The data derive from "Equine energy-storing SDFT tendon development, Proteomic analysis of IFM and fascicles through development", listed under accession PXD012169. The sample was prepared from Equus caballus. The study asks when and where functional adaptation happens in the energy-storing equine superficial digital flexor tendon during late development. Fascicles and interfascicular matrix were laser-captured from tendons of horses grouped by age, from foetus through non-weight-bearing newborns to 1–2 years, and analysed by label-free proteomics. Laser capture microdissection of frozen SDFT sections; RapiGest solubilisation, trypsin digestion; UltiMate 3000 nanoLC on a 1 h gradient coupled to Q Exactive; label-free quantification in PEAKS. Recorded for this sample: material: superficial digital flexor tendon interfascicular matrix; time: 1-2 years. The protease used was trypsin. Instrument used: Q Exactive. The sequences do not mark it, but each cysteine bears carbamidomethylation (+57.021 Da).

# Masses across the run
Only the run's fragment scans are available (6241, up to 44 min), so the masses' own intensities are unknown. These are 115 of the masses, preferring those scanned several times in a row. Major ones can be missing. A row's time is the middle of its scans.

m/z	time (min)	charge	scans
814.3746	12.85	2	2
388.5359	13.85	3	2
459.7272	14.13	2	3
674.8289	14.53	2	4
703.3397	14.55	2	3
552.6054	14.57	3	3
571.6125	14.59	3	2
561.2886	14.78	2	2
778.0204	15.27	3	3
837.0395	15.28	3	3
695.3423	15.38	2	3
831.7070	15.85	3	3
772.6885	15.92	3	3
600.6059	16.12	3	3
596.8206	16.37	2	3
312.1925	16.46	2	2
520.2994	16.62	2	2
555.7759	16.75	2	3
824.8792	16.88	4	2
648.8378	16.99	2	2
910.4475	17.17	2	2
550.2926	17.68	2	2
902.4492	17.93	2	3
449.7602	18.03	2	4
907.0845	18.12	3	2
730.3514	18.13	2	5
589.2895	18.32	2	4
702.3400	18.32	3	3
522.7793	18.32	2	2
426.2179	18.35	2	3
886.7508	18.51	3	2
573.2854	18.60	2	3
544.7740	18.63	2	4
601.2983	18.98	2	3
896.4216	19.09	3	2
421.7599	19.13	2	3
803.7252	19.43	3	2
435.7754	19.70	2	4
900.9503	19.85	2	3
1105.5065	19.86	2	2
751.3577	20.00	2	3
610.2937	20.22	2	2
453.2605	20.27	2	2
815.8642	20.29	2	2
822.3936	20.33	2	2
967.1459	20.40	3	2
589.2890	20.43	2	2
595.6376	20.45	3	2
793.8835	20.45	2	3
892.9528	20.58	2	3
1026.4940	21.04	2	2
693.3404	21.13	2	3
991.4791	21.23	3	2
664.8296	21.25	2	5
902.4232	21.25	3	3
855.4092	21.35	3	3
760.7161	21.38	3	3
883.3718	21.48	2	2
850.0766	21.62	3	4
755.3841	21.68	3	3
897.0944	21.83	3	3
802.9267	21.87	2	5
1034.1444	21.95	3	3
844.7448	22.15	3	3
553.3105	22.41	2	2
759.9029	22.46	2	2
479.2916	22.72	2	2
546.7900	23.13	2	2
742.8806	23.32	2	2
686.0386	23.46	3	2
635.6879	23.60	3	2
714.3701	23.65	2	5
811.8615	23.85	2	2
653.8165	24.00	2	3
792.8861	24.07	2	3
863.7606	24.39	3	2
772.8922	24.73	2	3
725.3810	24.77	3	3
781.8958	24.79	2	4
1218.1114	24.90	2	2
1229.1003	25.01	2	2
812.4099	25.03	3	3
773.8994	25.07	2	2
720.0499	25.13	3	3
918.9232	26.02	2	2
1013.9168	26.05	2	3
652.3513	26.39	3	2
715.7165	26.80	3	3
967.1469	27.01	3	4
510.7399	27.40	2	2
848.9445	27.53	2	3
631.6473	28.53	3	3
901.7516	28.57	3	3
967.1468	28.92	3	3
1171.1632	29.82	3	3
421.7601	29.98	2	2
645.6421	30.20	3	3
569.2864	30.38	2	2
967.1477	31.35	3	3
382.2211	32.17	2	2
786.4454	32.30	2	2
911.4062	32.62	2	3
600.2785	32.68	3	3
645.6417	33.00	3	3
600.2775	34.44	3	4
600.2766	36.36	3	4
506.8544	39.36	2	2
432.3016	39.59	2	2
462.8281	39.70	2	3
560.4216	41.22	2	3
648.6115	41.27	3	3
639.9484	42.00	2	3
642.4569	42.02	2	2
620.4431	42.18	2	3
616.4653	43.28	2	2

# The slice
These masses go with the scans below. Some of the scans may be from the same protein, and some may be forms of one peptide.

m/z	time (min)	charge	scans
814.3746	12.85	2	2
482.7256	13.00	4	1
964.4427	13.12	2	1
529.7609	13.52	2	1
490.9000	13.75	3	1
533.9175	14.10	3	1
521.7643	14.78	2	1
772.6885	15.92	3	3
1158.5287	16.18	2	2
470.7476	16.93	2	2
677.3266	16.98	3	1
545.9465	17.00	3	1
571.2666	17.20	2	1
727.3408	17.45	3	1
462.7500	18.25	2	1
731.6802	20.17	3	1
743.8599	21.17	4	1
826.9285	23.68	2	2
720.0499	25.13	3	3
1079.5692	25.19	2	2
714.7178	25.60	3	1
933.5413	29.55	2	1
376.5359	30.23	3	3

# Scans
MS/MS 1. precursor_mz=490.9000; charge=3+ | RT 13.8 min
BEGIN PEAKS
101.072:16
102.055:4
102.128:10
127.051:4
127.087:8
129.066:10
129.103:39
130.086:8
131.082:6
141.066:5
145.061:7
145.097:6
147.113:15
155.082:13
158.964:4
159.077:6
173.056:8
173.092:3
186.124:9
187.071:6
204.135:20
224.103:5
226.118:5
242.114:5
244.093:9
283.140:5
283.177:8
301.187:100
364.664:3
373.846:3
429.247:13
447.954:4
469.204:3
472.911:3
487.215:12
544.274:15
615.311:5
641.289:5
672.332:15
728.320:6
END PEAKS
Match: GDKGEPGSAGADGAPGK (99%)
Protein: Collagen type III alpha 1 chain (COL3A1, A0A9L0T3T3)
Peak labels: {"101.07": "internal-AG-CO", "102.06": "imm(E)", "127.09": "internal-PG-CO", "129.07": "internal-AG", "129.10": "y1-H2O", "130.09": "y1-NH3", "131.08": "internal-SA-CO", "141.07": "internal-SA-H2O", "145.06": "a2", "147.11": "y1", "155.08": "internal-PG", "159.08": "internal-SA", "173.06": "b2", "186.12": "y2-H2O", "187.07": "internal-GE", "204.14": "y2", "224.10": "internal-PGS-H2O", "226.12": "internal-GAP", "242.11": "internal-PGS", "244.09": "internal-GAD", "283.14": "b3-H2O", "283.18": "y3-H2O", "301.19": "y3", "364.66": "b8²⁺", "429.25": "y5", "469.20": "b5-H2O", "487.22": "b5", "544.27": "y6", "615.31": "y7", "641.29": "b7", "672.33": "y8", "728.32": "b8"}

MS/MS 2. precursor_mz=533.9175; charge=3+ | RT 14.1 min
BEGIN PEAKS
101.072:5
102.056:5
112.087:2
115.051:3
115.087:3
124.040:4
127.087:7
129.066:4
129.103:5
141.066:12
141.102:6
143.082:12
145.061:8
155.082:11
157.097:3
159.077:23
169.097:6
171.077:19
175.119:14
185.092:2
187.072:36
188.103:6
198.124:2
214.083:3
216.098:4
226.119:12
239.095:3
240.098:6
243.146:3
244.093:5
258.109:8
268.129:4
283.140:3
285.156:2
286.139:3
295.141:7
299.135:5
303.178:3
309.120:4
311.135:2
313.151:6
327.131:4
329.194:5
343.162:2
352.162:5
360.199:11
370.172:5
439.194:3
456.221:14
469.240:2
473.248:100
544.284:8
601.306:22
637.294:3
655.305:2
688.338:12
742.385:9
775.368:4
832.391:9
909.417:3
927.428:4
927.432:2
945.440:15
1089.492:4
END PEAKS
Match: GEVGPAGSP(ox)GSSGAP(ox)GQR (90%)
Protein: Collagen type III alpha 1 chain (COL3A1, A0A9L0T3T3)
Peak labels: {"101.07": "imm(Q)", "102.06": "imm(E)", "112.09": "imm(R-NH3)", "127.09": "internal-GP-CO", "129.07": "internal-AG", "129.10": "internal-VG-CO", "141.10": "internal-PA-CO", "143.08": "internal-P(ox)G-CO", "145.06": "internal-GS", "155.08": "internal-GP", "157.10": "internal-VG", "159.08": "a2", "169.10": "internal-PA", "171.08": "internal-P(ox)G", "175.12": "y1", "185.09": "internal-AP(ox)", "187.07": "b2", "216.10": "internal-AGS", "226.12": "internal-GPA", "240.10": "internal-GSP(ox)-H2O", "258.11": "internal-GSP(ox)", "268.13": "b3-H2O", "283.14": "internal-GPAG", "286.14": "b3", "299.14": "internal-P(ox)GQ", "303.18": "y2", "313.15": "internal-PAGS", "343.16": "b4", "360.20": "y3", "370.17": "internal-AP(ox)GQ", "456.22": "y4-NH3", "473.25": "y4", "544.28": "y5", "601.31": "y6", "637.29": "b8-H2O", "655.31": "b8", "688.34": "y7", "775.37": "y8", "832.39": "y9", "927.43": "y10-H2O", "945.44": "y10", "1089.49": "y12"}

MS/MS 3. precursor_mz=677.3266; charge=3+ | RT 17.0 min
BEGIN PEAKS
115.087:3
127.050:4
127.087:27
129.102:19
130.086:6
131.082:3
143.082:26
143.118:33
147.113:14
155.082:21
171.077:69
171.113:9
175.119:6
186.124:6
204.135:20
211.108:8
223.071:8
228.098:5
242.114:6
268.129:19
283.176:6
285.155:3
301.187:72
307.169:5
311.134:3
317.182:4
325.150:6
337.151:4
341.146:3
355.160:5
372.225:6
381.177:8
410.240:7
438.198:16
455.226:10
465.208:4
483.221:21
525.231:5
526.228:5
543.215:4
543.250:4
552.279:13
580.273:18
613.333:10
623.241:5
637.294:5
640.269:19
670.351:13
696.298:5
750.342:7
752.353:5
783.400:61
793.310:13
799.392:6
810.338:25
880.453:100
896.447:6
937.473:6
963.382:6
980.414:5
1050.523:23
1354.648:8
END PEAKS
Match: GLP(ox)GPP(ox)GSNGNP(ox)GPP(ox)GPSGAPGK (65%)
Protein: Collagen type III alpha 1 chain (COL3A1, A0A9L0T3T3), if the peptide is right
Peak labels: {"127.09": "internal-GP-CO", "129.10": "y1-H2O", "130.09": "y1-NH3", "143.08": "internal-P(ox)G-CO", "143.12": "a2", "147.11": "y1", "155.08": "internal-GP", "171.08": "internal-P(ox)G", "171.11": "b2", "186.12": "y2-H2O", "204.14": "y2", "211.11": "internal-PP(ox)", "228.10": "internal-NP(ox)", "242.11": "internal-GPS", "268.13": "internal-P(ox)GP", "283.18": "y3-H2O", "301.19": "y3", "307.17": "y7²⁺", "325.15": "internal-GPP(ox)G", "355.16": "internal-PP(ox)GS", "372.23": "y4", "381.18": "internal-P(ox)GPP(ox)", "438.20": "internal-P(ox)GPP(ox)G", "483.22": "internal-P(ox)GPSGA", "525.23": "internal-P(ox)GPP(ox)GS", "526.23": "internal-PP(ox)GSNG", "543.22": "internal-P(ox)GSNGN", "613.33": "y7", "670.35": "y8", "783.40": "y9", "880.45": "y10", "937.47": "y11", "1050.52": "y12"}

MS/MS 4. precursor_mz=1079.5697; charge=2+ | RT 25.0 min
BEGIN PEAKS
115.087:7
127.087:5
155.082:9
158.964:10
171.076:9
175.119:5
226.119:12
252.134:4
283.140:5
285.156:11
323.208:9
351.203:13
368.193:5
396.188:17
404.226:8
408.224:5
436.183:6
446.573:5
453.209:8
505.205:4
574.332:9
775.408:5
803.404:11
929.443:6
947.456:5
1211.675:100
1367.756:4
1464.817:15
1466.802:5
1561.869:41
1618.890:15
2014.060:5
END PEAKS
Match: GSP(ox)GPQGPPGVP(ox)GPSGLIGITGAR (30%)
Protein: Collagen type III alpha 1 chain (COL3A1, A0A9L0T3T3), if the peptide is right
Peak labels: {"127.09": "internal-GP-CO", "155.08": "internal-GP", "171.08": "internal-P(ox)G", "175.12": "y1", "226.12": "internal-PQ", "252.13": "internal-GPP", "283.14": "internal-GPQ", "351.20": "internal-PPGV", "396.19": "internal-P(ox)GPQ", "404.23": "y4", "453.21": "internal-P(ox)GPQG", "574.33": "y6", "929.44": "b11-H2O", "947.46": "b11", "1211.68": "y13", "1367.76": "y15", "1464.82": "y16", "1561.87": "y17", "1618.89": "y18", "2014.06": "y22"}

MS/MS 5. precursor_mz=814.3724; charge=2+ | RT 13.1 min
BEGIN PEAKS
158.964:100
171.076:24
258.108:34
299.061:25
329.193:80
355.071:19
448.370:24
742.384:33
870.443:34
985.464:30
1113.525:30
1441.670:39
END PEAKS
Match: GEP(ox)GSAGADGAP(ox)GKDGPR (35%)
Protein: Collagen type III alpha 1 chain (COL3A1, A0A9L0T3T3), if the peptide is right
Peak labels: {"171.08": "internal-P(ox)G", "258.11": "internal-P(ox)GS", "329.19": "y3", "742.38": "y7", "870.44": "y9", "985.46": "y10", "1113.53": "y12", "1441.67": "y16"}

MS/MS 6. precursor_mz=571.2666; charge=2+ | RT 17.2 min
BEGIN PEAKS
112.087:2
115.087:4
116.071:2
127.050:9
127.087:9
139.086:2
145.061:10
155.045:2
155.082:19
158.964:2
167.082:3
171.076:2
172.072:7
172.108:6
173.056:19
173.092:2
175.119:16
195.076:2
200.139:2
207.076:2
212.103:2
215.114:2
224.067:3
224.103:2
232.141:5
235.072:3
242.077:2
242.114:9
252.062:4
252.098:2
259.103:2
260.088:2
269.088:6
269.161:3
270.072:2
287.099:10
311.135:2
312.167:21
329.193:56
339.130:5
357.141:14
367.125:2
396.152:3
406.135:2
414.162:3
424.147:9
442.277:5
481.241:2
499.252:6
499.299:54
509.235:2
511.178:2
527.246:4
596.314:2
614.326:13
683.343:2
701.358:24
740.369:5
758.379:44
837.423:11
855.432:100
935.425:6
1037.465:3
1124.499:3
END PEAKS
Match: DGNPGSDGLPGR (99%)
Protein: Collagen type III alpha 1 chain (COL3A1, A0A9L0T3T3)
Peak labels: {"112.09": "imm(R-NH3)", "127.09": "internal-PG-CO", "145.06": "a2", "155.05": "b2-H2O", "155.08": "internal-PG", "172.07": "internal-GN", "173.06": "b2", "175.12": "y1", "212.10": "internal-NP", "215.11": "y2-NH3", "224.10": "internal-PGS-H2O", "232.14": "y2", "242.08": "internal-GSD-H2O", "242.11": "internal-PGS", "259.10": "a3", "260.09": "internal-GSD", "269.09": "b3-H2O", "270.07": "b3-NH3", "287.10": "b3", "312.17": "y3-NH3", "329.19": "y3", "357.14": "internal-PGSD", "367.13": "b4-NH3", "414.16": "internal-PGSDG", "424.15": "b5-NH3", "442.28": "y4", "499.30": "y5", "511.18": "b6-NH3", "527.25": "internal-PGSDGL", "596.31": "y6-H2O", "614.33": "y6", "683.34": "y7-H2O", "701.36": "y7", "740.37": "y8-H2O", "758.38": "y8", "837.42": "y9-H2O", "855.43": "y9"}

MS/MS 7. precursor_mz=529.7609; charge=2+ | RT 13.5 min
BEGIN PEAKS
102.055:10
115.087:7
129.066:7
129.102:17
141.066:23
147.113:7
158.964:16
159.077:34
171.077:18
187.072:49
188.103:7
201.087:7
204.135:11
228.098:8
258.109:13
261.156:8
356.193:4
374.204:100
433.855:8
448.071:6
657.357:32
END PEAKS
Match: GEAGSP(ox)GIP(ox)GGK (70%)
Protein: Collagen type III alpha 1 chain (COL3A1, A0A9L0T3T3), if the peptide is right
Peak labels: {"102.06": "imm(E)", "129.07": "internal-AG", "129.10": "y1-H2O", "147.11": "y1", "159.08": "a2", "171.08": "internal-P(ox)G", "187.07": "b2", "201.09": "internal-EA", "204.14": "y2", "228.10": "internal-P(ox)GG", "258.11": "b3", "261.16": "y3", "356.19": "y4-H2O", "374.20": "y4", "657.36": "y7"}

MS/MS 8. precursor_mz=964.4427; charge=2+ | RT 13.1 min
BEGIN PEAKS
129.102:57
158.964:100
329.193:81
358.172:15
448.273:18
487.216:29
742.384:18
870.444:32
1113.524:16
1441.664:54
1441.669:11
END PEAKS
Match: GDKGEP(ox)GSAGADGAP(ox)GKDGPR (35%)
Protein: Collagen type III alpha 1 chain (COL3A1, A0A9L0T3T3), if the peptide is right
Peak labels: {"329.19": "y3", "358.17": "b4", "487.22": "b5", "742.38": "y7", "870.44": "y9", "1113.52": "y12", "1441.67": "y16"}

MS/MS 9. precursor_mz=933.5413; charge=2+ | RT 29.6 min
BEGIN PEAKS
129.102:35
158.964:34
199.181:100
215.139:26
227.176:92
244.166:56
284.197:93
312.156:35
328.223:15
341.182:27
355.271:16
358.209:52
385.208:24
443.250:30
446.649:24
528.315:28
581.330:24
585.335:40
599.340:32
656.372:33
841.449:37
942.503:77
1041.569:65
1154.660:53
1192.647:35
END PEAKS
Match: LLGVDTLLVTNAAGGLNPK (99%)
Protein: Purine nucleoside phosphorylase (LOC100072592, F7AZD1)
Peak labels: {"129.10": "y1-H2O", "199.18": "a2", "215.14": "internal-TL", "227.18": "b2", "244.17": "y2", "284.20": "b3", "328.22": "internal-TLL", "341.18": "y3-NH3", "358.21": "y3", "385.21": "internal-LGVD", "443.25": "internal-DTLL", "528.32": "y5", "581.33": "b6-H2O", "585.34": "y6", "599.34": "b6", "656.37": "y7", "841.45": "y9", "942.50": "y10", "1041.57": "y11", "1154.66": "y12"}

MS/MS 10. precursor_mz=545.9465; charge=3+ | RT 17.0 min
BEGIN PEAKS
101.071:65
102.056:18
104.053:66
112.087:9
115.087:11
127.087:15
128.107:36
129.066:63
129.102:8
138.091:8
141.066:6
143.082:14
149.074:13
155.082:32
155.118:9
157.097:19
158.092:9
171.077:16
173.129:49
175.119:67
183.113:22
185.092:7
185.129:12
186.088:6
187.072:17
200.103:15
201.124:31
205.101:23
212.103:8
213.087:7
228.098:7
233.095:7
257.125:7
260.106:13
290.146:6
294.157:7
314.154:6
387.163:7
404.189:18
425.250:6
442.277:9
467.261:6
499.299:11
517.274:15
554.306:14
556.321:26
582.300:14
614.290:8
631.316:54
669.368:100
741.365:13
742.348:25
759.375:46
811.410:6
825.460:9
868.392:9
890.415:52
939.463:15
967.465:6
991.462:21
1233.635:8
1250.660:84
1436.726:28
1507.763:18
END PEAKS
Match: GAAGEPGRDGVP(ox)GGPGIR (90%)
Protein: Collagen type III alpha 1 chain (COL3A1, A0A9L0T3T3)
Peak labels: {"101.07": "a2", "102.06": "imm(E)", "112.09": "imm(R-NH3)", "129.07": "b2", "158.09": "y1-NH3", "175.12": "y1", "200.10": "b3", "212.10": "internal-GGP", "228.10": "internal-P(ox)GG", "257.13": "b4", "425.25": "y4-NH3", "442.28": "y4", "499.30": "y5", "556.32": "y6", "582.30": "internal-PGRDGV", "669.37": "y7", "825.46": "y9", "868.39": "b10", "939.46": "a11", "967.47": "b11", "1233.64": "y13-NH3", "1250.66": "y13", "1436.73": "y15", "1507.76": "y16"}

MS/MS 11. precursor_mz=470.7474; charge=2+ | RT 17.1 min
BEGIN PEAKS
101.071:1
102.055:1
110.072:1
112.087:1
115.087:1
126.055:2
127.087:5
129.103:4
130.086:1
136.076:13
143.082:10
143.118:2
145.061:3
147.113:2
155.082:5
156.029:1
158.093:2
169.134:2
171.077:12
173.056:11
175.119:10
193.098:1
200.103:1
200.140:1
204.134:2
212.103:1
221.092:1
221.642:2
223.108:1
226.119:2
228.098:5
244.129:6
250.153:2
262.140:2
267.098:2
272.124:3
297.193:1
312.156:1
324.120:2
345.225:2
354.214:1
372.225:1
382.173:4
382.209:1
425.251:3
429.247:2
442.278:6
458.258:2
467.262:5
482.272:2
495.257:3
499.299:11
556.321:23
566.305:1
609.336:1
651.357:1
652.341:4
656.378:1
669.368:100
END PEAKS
Relative to scan 10, this peptide measures about 695.34 Da lighter. Shared peaks include scan 10's y1, y4, y5, y6 and y7. Shifted by that mass: that scan's b10 to 173.06 (b2 here), b11 to 272.12 (b3 here).
Match: DGVP(ox)GGPGIR (90%)
Protein: Collagen type III alpha 1 chain (COL3A1, A0A9L0T3T3)
Peak labels: {"112.09": "imm(R-NH3)", "127.09": "internal-GP-CO", "143.08": "internal-P(ox)G-CO", "145.06": "a2", "155.08": "internal-GP", "158.09": "y1-NH3", "171.08": "internal-P(ox)G", "173.06": "b2", "175.12": "y1", "212.10": "internal-GGP", "228.10": "internal-P(ox)GG", "244.13": "a3", "250.15": "y5²⁺", "272.12": "b3", "345.23": "y3", "382.17": "internal-P(ox)GGPG", "425.25": "y4-NH3", "442.28": "y4", "482.27": "y5-NH3", "495.26": "internal-P(ox)GGPGI", "499.30": "y5", "556.32": "y6", "652.34": "y7-NH3", "669.37": "y7"}

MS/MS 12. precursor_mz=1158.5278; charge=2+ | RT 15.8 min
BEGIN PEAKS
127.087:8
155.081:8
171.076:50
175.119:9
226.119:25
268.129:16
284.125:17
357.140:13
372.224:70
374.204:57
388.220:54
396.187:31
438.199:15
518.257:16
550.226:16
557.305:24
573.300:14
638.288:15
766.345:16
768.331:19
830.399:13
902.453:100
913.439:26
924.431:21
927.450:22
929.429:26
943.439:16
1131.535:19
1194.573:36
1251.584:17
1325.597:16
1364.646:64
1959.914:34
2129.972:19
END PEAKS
Match: GEP(ox)GPQGNAGAP(ox)GPP(ox)GPPGASGSP(ox)GGK (35%)
Protein: Collagen type III alpha 1 chain (COL3A1, A0A9L0T3T3), if the peptide is right
Peak labels: {"226.12": "internal-PGA", "268.13": "internal-P(ox)GP", "357.14": "b4", "374.20": "y4", "396.19": "internal-P(ox)GPQ", "438.20": "internal-P(ox)GPP(ox)G", "518.26": "y6", "830.40": "y10", "927.45": "y11", "1194.57": "y14", "1251.58": "y15", "1364.65": "y16", "1959.91": "y23", "2129.97": "y25"}

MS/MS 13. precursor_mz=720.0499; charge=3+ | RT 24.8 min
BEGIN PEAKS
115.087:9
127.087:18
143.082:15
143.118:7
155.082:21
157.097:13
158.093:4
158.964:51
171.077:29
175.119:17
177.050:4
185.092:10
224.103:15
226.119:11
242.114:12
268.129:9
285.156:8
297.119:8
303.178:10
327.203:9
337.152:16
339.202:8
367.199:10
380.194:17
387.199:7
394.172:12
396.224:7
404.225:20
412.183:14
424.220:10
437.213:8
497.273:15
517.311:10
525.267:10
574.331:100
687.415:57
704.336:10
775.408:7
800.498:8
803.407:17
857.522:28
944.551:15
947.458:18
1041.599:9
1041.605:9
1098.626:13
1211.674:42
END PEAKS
Match: GSP(ox)GPQGPPGVP(ox)GPSGLIGITGAR (50%) / GSPGPQGPP(ox)GVP(ox)GPSGLIGITGAR (15%)
These differ only in where the modification sits.
Protein: Collagen type III alpha 1 chain (COL3A1, A0A9L0T3T3), if the peptide is right
Peak labels (top candidate): {"127.09": "internal-GP-CO", "143.08": "internal-P(ox)G-CO", "155.08": "internal-GP", "157.10": "internal-GV", "158.09": "y1-NH3", "171.08": "internal-P(ox)G", "175.12": "y1", "185.09": "internal-PS", "224.10": "internal-GPS-H2O", "226.12": "internal-PQ", "242.11": "internal-GPS", "268.13": "internal-P(ox)GP", "297.12": "b4-H2O", "303.18": "y3", "367.20": "internal-PGVP(ox)", "380.19": "internal-PQGP", "387.20": "y4-NH3", "394.17": "b5-H2O", "404.23": "y4", "412.18": "b5", "424.22": "internal-PGVP(ox)G", "517.31": "y5", "525.27": "internal-P(ox)GPSGL", "574.33": "y6", "687.42": "y7", "800.50": "y8", "857.52": "y9", "944.55": "y10", "947.46": "b11", "1041.61": "y11", "1098.63": "y12", "1211.67": "y13"}

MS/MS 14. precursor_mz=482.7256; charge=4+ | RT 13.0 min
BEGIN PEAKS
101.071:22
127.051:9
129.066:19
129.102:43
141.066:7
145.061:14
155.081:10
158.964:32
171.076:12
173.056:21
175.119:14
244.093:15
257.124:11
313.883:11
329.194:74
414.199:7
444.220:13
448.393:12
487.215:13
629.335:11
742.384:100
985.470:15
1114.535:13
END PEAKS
Match: GDKGEP(ox)GSAGADGAP(ox)GKDGPR (35%)
Protein: Collagen type III alpha 1 chain (COL3A1, A0A9L0T3T3), if the peptide is right
Peak labels: {"101.07": "internal-AG-CO", "129.07": "internal-AG", "145.06": "a2", "155.08": "internal-GP", "171.08": "b4-NH3²⁺", "173.06": "b2", "175.12": "y1", "244.09": "internal-GAD", "329.19": "y3", "414.20": "internal-P(ox)GKD", "444.22": "y4", "487.22": "b5", "629.34": "y6", "742.38": "y7", "985.47": "y10"}

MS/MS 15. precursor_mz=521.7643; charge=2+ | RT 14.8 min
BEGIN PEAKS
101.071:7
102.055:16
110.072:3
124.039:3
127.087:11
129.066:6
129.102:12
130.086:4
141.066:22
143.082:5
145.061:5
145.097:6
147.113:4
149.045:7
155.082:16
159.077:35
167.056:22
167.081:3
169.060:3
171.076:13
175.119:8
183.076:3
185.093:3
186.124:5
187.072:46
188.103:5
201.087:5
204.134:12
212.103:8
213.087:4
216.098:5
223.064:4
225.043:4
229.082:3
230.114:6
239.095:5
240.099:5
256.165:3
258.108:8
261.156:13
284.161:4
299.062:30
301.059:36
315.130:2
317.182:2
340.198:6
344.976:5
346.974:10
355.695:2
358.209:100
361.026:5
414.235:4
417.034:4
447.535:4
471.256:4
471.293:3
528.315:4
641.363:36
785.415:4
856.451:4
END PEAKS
Match: GEAGSP(ox)GIPGGK (90%)
Protein: Collagen type III alpha 1 chain (COL3A1, A0A9L0T3T3)
Peak labels: {"101.07": "internal-AG-CO", "102.06": "imm(E)", "127.09": "internal-PG-CO", "129.07": "internal-AG", "129.10": "y1-H2O", "130.09": "y1-NH3", "143.08": "internal-P(ox)G-CO", "145.06": "internal-GS", "147.11": "y1", "155.08": "internal-PG", "159.08": "a2", "169.06": "b2-H2O", "171.08": "internal-P(ox)G", "183.08": "internal-EA-H2O", "186.12": "y2-H2O", "187.07": "b2", "201.09": "internal-EA", "204.13": "y2", "212.10": "internal-PGG", "216.10": "internal-AGS", "230.11": "a3", "240.10": "b3-H2O", "258.11": "b3", "261.16": "y3", "284.16": "internal-P(ox)GI", "315.13": "b4", "340.20": "y4-H2O", "355.70": "y8-H2O²⁺", "358.21": "y4", "471.29": "y5", "528.32": "y6", "641.36": "y7", "785.42": "y9", "856.45": "y10"}

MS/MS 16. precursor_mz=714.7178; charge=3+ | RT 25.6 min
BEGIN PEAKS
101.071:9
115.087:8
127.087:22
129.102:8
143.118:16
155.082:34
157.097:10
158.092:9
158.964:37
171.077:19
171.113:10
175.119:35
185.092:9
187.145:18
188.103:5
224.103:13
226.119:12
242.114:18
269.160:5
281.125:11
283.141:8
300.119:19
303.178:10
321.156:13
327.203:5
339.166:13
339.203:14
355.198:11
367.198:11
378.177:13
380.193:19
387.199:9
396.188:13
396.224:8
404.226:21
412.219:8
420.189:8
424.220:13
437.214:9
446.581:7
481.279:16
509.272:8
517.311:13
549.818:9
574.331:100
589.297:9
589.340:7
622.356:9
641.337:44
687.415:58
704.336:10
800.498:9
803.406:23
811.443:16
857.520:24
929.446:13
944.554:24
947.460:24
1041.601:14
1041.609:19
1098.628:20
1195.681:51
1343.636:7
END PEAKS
Match: GSPGPQGPP(ox)GVPGPSGLIGITGAR (65%)
Protein: Collagen type III alpha 1 chain (COL3A1, A0A9L0T3T3), if the peptide is right
Peak labels: {"101.07": "imm(Q)", "127.09": "internal-PG-CO", "129.10": "internal-GV-CO", "143.12": "internal-GL-CO", "155.08": "internal-PG", "157.10": "internal-GV", "158.09": "y1-NH3", "171.08": "internal-P(ox)G", "171.11": "internal-GL", "175.12": "y1", "185.09": "internal-SP", "224.10": "b3-H2O", "226.12": "internal-PQ", "242.11": "b3", "281.13": "b4-H2O", "283.14": "internal-GPQ", "303.18": "y3", "339.17": "internal-SPGP", "355.20": "internal-PSGL", "367.20": "internal-PP(ox)GV", "378.18": "b5-H2O", "380.19": "internal-PGPQ", "387.20": "y4-NH3", "396.19": "b5", "404.23": "y4", "424.22": "internal-P(ox)GVPG", "437.21": "internal-PGPQG", "509.27": "internal-PGPSGL", "517.31": "y5", "549.82": "y12²⁺", "574.33": "y6", "589.34": "y13-H2O²⁺", "687.42": "y7", "800.50": "y8", "857.52": "y9", "929.45": "b11-H2O", "944.55": "y10", "947.46": "b11", "1041.61": "y11", "1098.63": "y12", "1195.68": "y13"}

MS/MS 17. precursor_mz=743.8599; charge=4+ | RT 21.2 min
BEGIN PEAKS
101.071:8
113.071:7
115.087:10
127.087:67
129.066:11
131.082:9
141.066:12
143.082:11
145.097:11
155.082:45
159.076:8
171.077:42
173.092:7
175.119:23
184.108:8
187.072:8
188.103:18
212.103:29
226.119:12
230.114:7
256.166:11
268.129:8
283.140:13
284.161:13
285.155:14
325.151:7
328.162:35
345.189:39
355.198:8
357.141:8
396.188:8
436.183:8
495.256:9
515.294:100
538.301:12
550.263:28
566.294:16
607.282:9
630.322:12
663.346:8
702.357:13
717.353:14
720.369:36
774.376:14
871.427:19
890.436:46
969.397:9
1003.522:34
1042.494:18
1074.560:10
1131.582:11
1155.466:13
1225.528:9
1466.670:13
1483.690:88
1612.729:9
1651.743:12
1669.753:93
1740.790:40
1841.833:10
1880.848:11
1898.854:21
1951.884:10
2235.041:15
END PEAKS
Match: GPP(ox)GPQGLP(ox)GLAGTAGEP(ox)GRDGNPGSDGLP(ox)GR (65%)
Protein: Collagen type III alpha 1 chain (COL3A1, A0A9L0T3T3), if the peptide is right
Peak labels: {"101.07": "imm(Q)", "127.09": "a2", "129.07": "internal-AG", "131.08": "internal-GT-CO", "141.07": "internal-GT-H2O", "143.08": "internal-P(ox)G-CO", "145.10": "internal-TA-CO", "155.08": "b2", "159.08": "internal-GT", "171.08": "internal-P(ox)G", "173.09": "internal-TA", "175.12": "y1", "184.11": "internal-NP-CO", "187.07": "internal-GE", "212.10": "internal-NP", "226.12": "internal-PQ", "230.11": "internal-AGT", "268.13": "b3", "283.14": "internal-GPQ", "284.16": "internal-GLP(ox)", "325.15": "b4", "328.16": "y3-NH3", "345.19": "y3", "355.20": "internal-P(ox)GLA", "357.14": "internal-GEP(ox)G", "396.19": "internal-P(ox)GPQ", "515.29": "y5", "550.26": "b6", "566.29": "internal-P(ox)GPQGL", "607.28": "b7", "630.32": "y6", "702.36": "b8-H2O", "717.35": "y7", "720.37": "b8", "774.38": "y8", "871.43": "y9", "890.44": "b10", "1003.52": "b11", "1042.49": "y11", "1074.56": "b12", "1131.58": "b13", "1466.67": "y15-NH3", "1483.69": "y15", "1612.73": "y16", "1651.74": "y17-H2O", "1669.75": "y17", "1740.79": "y18", "1841.83": "y19", "1880.85": "y20-H2O", "1898.85": "y20", "1951.88": "y21-H2O", "2235.04": "y24-H2O"}

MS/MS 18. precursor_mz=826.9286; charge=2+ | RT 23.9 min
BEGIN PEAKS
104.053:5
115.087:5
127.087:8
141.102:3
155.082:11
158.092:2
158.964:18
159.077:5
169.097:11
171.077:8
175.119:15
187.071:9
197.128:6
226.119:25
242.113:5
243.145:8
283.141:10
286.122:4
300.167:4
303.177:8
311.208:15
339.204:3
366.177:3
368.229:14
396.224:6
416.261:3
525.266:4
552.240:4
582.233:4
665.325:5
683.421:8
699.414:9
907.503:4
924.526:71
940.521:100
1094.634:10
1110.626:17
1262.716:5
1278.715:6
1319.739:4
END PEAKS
Match: GEMGPAGIP(ox)GAP(ox)GLIGAR (60%) / GEM(ox)GPAGIPGAP(ox)GLIGAR (5%) / GEM(ox)GPAGIP(ox)GAPGLIGAR (5%)
These differ only in where the modification sits.
Protein: Collagen type III alpha 1 chain (COL3A1, A0A9L0T3T3), if the peptide is right
Peak labels (top candidate): {"104.05": "imm(M)", "158.09": "y1-NH3", "159.08": "a2", "175.12": "y1", "187.07": "b2", "226.12": "internal-GPA", "242.11": "internal-P(ox)GA", "283.14": "internal-GPAG", "286.12": "internal-MGP", "303.18": "y3", "339.20": "internal-PAGI", "416.26": "y4", "525.27": "internal-P(ox)GAP(ox)GL", "582.23": "b7-H2O", "699.41": "y7", "940.52": "y10", "1110.63": "y12", "1278.72": "y14"}

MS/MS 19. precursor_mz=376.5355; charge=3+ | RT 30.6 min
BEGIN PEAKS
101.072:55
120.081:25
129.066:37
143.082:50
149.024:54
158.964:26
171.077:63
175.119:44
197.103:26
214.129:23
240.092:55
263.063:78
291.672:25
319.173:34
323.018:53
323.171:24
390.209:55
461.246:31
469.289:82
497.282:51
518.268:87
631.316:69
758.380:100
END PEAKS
Match: GRP(ox)GLP(ox)GAAGSR (70%)
Protein: Collagen type III alpha 1 chain (COL3A1, A0A9L0T3T3), if the peptide is right
Peak labels: {"175.12": "y1", "197.10": "b2-NH3", "214.13": "b2", "319.17": "y3", "390.21": "y4", "461.25": "y5", "469.29": "a5", "497.28": "b5", "518.27": "y6", "631.32": "y7"}

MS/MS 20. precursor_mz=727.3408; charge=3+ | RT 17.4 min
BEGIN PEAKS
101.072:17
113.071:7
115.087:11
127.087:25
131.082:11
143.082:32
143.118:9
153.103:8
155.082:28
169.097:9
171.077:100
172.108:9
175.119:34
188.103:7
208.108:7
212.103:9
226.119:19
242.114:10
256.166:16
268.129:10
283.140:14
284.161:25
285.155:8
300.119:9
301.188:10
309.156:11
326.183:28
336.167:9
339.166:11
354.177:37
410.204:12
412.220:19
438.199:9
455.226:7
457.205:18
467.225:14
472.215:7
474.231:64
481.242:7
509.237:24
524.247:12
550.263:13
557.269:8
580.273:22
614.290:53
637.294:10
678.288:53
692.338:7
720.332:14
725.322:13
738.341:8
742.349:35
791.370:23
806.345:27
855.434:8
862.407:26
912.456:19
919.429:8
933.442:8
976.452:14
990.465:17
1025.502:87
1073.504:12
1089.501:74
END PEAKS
Match: GPAGAP(ox)GPP(ox)GAAGTP(ox)GLQGM(ox)P(ox)GER (55%) / GPAGAP(ox)GP(ox)PGAAGTP(ox)GLQGM(ox)P(ox)GER (20%)
These differ only in where the modification sits.
Protein: Collagen type III alpha 1 chain (COL3A1, A0A9L0T3T3), if the peptide is right
Peak labels (top candidate): {"101.07": "imm(Q)", "115.09": "internal-AA-CO", "127.09": "a2", "143.08": "internal-AA", "155.08": "b2", "169.10": "internal-PA", "171.08": "internal-P(ox)G", "175.12": "y1", "208.11": "b3-H2O", "226.12": "b3", "242.11": "internal-GAP(ox)", "268.13": "internal-P(ox)GP", "283.14": "b4", "284.16": "internal-P(ox)GL", "300.12": "internal-P(ox)GE", "326.18": "a5", "336.17": "b5-H2O", "339.17": "internal-AP(ox)GP", "354.18": "b5", "410.20": "internal-PAGAP(ox)", "412.22": "internal-P(ox)GLQ", "438.20": "internal-P(ox)GPP(ox)G", "457.21": "y4-NH3", "467.23": "b6", "474.23": "y4", "509.24": "internal-P(ox)GPP(ox)GA", "524.25": "b7", "557.27": "y5-CH4SO", "614.29": "y6-CH4SO", "678.29": "y6", "742.35": "y7-CH4SO", "791.37": "b10", "806.35": "y7", "855.43": "y8-CH4SO", "862.41": "b11", "912.46": "y9-CH4SO", "919.43": "y8", "933.44": "b12", "976.45": "y9", "990.47": "b13", "1025.50": "y10-CH4SO", "1073.50": "b14-H2O", "1089.50": "y10"}

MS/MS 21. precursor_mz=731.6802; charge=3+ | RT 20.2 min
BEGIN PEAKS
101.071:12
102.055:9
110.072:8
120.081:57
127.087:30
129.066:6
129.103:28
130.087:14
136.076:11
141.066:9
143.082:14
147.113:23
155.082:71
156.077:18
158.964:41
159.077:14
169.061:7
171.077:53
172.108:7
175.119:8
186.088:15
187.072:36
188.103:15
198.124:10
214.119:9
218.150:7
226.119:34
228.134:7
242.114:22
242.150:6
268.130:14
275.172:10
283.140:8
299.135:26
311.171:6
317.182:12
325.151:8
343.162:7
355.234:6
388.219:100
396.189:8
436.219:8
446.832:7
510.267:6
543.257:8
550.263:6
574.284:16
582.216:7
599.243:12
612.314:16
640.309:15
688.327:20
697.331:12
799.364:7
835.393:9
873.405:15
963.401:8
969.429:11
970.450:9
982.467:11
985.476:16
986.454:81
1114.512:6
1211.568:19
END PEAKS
Match: GEVGPP(ox)GPAGFPGAP(ox)GQNGEP(ox)GAK (65%)
Protein: Collagen type III alpha 1 chain (COL3A1, A0A9L0T3T3), if the peptide is right
Peak labels: {"101.07": "imm(Q)", "102.06": "imm(E)", "120.08": "imm(F)", "127.09": "internal-GP-CO", "129.07": "internal-AG", "129.10": "y1-H2O", "130.09": "y1-NH3", "143.08": "internal-P(ox)G-CO", "147.11": "y1", "155.08": "internal-GP", "159.08": "a2", "169.06": "b2-H2O", "171.08": "internal-P(ox)G", "186.09": "internal-GQ", "187.07": "b2", "218.15": "y2", "226.12": "internal-GPA", "242.11": "internal-GAP(ox)", "268.13": "b3-H2O", "275.17": "y3", "283.14": "internal-GPAG", "299.14": "internal-P(ox)GQ", "325.15": "b4-H2O", "343.16": "b4", "388.22": "y4", "396.19": "internal-P(ox)GPAG", "436.22": "internal-PP(ox)GPA", "543.26": "internal-P(ox)GPAGF", "574.28": "y6", "599.24": "internal-P(ox)GQNGE", "688.33": "y7", "799.36": "y8-NH3", "835.39": "b10", "873.41": "y9", "969.43": "y10-NH3", "982.47": "b11", "986.45": "y10", "1114.51": "y12", "1211.57": "y13"}

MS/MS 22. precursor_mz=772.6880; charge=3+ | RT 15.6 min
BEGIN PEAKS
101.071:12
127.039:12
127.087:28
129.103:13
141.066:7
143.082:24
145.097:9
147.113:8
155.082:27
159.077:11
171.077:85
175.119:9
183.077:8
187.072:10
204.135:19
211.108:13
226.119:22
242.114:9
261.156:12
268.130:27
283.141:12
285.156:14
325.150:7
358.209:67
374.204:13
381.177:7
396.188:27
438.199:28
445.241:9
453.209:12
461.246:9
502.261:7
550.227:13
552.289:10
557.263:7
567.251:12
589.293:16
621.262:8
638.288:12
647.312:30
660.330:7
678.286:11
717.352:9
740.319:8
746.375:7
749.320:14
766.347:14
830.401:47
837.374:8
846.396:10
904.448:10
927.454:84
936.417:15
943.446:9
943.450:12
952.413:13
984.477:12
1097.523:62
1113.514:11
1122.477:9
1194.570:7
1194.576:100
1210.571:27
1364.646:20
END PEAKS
Match: GEP(ox)GPQGNAGAP(ox)GPP(ox)GPP(ox)GASGSPGGK (65%)
Protein: Collagen type III alpha 1 chain (COL3A1, A0A9L0T3T3), if the peptide is right
Peak labels: {"101.07": "imm(Q)", "127.09": "internal-GP-CO", "129.10": "y1-H2O", "143.08": "internal-P(ox)G-CO", "147.11": "y1", "155.08": "internal-GP", "159.08": "a2", "171.08": "internal-P(ox)G", "187.07": "b2", "204.14": "y2", "211.11": "internal-PP(ox)", "226.12": "internal-PQ", "242.11": "internal-GAP(ox)", "261.16": "y3", "268.13": "internal-P(ox)GP", "283.14": "internal-GPQ", "325.15": "internal-GPP(ox)G", "358.21": "y4", "381.18": "internal-P(ox)GPP(ox)", "396.19": "internal-P(ox)GPQ", "438.20": "internal-P(ox)GPP(ox)G", "445.24": "y5", "453.21": "internal-P(ox)GPQG", "502.26": "y6", "567.25": "internal-P(ox)GPQGN", "589.29": "y7", "621.26": "b7-H2O", "660.33": "y8", "717.35": "y9", "830.40": "y10", "927.45": "y11", "952.41": "b11", "984.48": "y12", "1097.52": "y13", "1122.48": "b13", "1194.58": "y14", "1364.65": "y16"}

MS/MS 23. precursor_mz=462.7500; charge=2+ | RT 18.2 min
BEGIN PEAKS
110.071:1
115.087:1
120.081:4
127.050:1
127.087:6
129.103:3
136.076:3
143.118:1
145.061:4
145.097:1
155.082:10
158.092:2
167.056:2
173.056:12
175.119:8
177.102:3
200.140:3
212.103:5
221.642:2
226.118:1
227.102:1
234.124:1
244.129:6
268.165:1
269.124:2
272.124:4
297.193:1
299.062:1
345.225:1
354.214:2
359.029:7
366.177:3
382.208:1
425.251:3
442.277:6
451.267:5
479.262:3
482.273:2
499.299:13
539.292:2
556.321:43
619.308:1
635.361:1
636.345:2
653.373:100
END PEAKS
Relative to scan 11, this peptide measures about 15.99 Da lighter. The peaks in common include that scan's b2, b3, y1, y3, y4, y5 and y6. Shifted by that mass: scan 11's y7 to 653.37.
Match: DGVPGGPGIR (99%)
Protein: Collagen type III alpha 1 chain (COL3A1, A0A9L0T3T3)
Peak labels: {"127.09": "internal-PG-CO", "145.06": "a2", "155.08": "internal-PG", "158.09": "y1-NH3", "173.06": "b2", "175.12": "y1", "212.10": "internal-PGG", "244.13": "a3", "268.17": "internal-PGI", "269.12": "internal-GGPG", "272.12": "b3", "345.23": "y3", "366.18": "internal-PGGPG", "425.25": "y4-NH3", "442.28": "y4", "479.26": "internal-PGGPGI", "482.27": "y5-NH3", "499.30": "y5", "539.29": "y6-NH3", "556.32": "y6", "636.35": "y7-NH3", "653.37": "y7"}

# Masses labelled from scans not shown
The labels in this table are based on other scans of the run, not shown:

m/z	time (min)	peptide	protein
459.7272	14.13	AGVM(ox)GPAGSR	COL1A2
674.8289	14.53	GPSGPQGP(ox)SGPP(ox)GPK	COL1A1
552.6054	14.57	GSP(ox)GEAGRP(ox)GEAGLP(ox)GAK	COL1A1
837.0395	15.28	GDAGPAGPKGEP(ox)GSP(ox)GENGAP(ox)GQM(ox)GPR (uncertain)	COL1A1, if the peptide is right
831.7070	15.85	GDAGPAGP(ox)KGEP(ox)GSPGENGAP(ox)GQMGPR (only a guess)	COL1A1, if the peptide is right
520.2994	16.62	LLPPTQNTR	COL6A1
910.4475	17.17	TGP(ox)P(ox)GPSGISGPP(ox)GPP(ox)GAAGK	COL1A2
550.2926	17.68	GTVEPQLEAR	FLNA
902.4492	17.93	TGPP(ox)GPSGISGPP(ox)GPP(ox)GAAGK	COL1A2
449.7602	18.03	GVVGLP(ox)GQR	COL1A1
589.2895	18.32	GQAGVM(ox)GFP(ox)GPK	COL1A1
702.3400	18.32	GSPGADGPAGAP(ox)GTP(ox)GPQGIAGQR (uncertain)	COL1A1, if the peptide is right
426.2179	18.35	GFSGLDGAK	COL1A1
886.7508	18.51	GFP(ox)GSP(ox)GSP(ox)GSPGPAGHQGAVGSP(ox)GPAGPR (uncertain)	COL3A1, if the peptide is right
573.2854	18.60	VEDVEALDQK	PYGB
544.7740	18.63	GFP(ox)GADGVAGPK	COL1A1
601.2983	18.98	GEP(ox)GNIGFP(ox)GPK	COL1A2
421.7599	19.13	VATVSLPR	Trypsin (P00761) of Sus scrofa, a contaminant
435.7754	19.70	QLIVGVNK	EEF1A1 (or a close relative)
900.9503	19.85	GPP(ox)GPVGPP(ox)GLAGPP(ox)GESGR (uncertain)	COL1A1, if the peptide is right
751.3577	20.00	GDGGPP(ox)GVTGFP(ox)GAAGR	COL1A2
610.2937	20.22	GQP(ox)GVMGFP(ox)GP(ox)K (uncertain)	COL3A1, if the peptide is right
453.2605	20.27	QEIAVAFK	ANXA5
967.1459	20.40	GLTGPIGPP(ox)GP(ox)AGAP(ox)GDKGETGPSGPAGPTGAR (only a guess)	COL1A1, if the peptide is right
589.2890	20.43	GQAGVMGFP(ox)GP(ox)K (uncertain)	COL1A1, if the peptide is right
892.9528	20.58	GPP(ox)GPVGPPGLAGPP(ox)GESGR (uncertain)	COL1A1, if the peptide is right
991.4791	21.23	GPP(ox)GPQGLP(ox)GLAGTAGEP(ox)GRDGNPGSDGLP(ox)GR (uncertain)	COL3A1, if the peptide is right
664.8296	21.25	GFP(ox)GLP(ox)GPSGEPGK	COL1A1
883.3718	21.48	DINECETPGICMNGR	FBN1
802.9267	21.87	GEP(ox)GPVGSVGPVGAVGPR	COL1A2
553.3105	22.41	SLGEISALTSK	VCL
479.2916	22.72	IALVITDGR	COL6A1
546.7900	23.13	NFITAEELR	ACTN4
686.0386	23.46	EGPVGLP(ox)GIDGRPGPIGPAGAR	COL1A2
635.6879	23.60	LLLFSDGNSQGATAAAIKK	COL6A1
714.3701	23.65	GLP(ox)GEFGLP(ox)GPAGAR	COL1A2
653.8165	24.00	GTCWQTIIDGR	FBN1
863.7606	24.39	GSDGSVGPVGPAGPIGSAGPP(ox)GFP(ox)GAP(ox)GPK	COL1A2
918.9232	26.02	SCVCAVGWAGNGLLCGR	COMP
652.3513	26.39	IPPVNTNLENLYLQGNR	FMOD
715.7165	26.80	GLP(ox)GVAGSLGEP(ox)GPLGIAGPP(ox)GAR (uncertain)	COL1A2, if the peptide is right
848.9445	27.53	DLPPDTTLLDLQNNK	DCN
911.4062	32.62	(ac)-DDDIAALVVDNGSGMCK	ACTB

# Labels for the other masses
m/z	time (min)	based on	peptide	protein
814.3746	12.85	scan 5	GEP(ox)GSAGADGAP(ox)GKDGPR (only a guess)	COL3A1, if the peptide is right
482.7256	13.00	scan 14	GDKGEP(ox)GSAGADGAP(ox)GKDGPR (only a guess)	COL3A1, if the peptide is right
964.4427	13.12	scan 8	GDKGEP(ox)GSAGADGAP(ox)GKDGPR (only a guess)	COL3A1, if the peptide is right
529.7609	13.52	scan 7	GEAGSP(ox)GIP(ox)GGK (uncertain)	COL3A1, if the peptide is right
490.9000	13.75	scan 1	GDKGEPGSAGADGAPGK	COL3A1
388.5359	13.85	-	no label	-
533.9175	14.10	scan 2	GEVGPAGSP(ox)GSSGAP(ox)GQR	COL3A1
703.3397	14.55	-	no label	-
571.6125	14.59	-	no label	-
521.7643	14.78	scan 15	GEAGSP(ox)GIPGGK	COL3A1
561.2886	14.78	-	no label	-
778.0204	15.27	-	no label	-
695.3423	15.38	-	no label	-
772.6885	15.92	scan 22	GEP(ox)GPQGNAGAP(ox)GPP(ox)GPP(ox)GASGSPGGK (uncertain)	COL3A1, if the peptide is right
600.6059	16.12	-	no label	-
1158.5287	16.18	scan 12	GEP(ox)GPQGNAGAP(ox)GPP(ox)GPPGASGSP(ox)GGK (only a guess)	COL3A1, if the peptide is right
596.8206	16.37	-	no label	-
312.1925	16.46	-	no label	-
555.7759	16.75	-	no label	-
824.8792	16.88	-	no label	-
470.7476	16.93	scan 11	DGVP(ox)GGPGIR	COL3A1
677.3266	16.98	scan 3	GLP(ox)GPP(ox)GSNGNP(ox)GPP(ox)GPSGAPGK (uncertain)	COL3A1, if the peptide is right
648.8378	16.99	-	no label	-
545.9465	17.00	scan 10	GAAGEPGRDGVP(ox)GGPGIR	COL3A1
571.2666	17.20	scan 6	DGNPGSDGLPGR	COL3A1
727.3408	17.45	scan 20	GPAGAP(ox)GPP(ox)GAAGTP(ox)GLQGM(ox)P(ox)GER (uncertain)	COL3A1, if the peptide is right
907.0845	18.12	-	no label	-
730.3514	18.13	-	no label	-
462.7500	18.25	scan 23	DGVPGGPGIR	COL3A1
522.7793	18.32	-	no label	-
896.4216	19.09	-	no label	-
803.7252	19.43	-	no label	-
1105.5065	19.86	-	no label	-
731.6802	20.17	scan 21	GEVGPP(ox)GPAGFPGAP(ox)GQNGEP(ox)GAK (uncertain)	COL3A1, if the peptide is right
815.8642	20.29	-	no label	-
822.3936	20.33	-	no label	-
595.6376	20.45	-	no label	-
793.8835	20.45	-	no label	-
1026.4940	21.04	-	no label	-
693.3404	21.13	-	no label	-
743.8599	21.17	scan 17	GPP(ox)GPQGLP(ox)GLAGTAGEP(ox)GRDGNPGSDGLP(ox)GR (uncertain)	COL3A1, if the peptide is right
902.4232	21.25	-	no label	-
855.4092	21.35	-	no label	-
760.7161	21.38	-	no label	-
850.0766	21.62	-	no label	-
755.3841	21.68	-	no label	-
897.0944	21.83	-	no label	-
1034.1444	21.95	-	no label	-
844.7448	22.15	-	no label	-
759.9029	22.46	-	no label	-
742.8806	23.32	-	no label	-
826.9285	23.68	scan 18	GEMGPAGIP(ox)GAP(ox)GLIGAR (uncertain)	COL3A1, if the peptide is right
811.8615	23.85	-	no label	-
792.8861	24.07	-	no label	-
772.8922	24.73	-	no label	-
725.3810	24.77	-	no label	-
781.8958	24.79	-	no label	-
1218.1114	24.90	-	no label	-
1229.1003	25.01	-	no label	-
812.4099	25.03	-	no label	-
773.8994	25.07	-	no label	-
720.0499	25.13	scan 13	GSP(ox)GPQGPPGVP(ox)GPSGLIGITGAR (uncertain)	COL3A1, if the peptide is right
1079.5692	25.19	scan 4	GSP(ox)GPQGPPGVP(ox)GPSGLIGITGAR (only a guess)	COL3A1, if the peptide is right
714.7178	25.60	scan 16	GSPGPQGPP(ox)GVPGPSGLIGITGAR (uncertain)	COL3A1, if the peptide is right
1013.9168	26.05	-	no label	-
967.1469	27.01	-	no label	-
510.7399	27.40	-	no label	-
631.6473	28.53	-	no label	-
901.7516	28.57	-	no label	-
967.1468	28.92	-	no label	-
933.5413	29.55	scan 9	LLGVDTLLVTNAAGGLNPK	Purine nucleoside phosphorylase (F7AZD1)
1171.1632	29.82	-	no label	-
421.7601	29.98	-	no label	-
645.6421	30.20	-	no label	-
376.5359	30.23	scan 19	GRP(ox)GLP(ox)GAAGSR (uncertain)	COL3A1, if the peptide is right
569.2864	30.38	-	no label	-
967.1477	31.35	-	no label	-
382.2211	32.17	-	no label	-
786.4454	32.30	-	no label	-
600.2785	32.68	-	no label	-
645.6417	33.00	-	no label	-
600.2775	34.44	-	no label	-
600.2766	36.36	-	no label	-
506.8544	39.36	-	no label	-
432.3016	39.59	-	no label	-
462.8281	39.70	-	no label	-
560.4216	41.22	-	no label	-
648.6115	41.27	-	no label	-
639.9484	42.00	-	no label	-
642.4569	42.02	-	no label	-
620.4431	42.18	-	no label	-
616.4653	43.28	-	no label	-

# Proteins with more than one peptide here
- Scans 1, 2, 6, 10, 11, 15 and 23: 6 peptides of Collagen type III alpha 1 chain (COL3A1, A0A9L0T3T3). These scans cover residues 348-365, 516-533, 660-671, 738-754 and 1010-1021 of its 1463 residues. Scans 3, 4, 5, 7, 8, 12, 13, 14, 16, 17, 18, 19, 20, 21 and 22 may belong here too.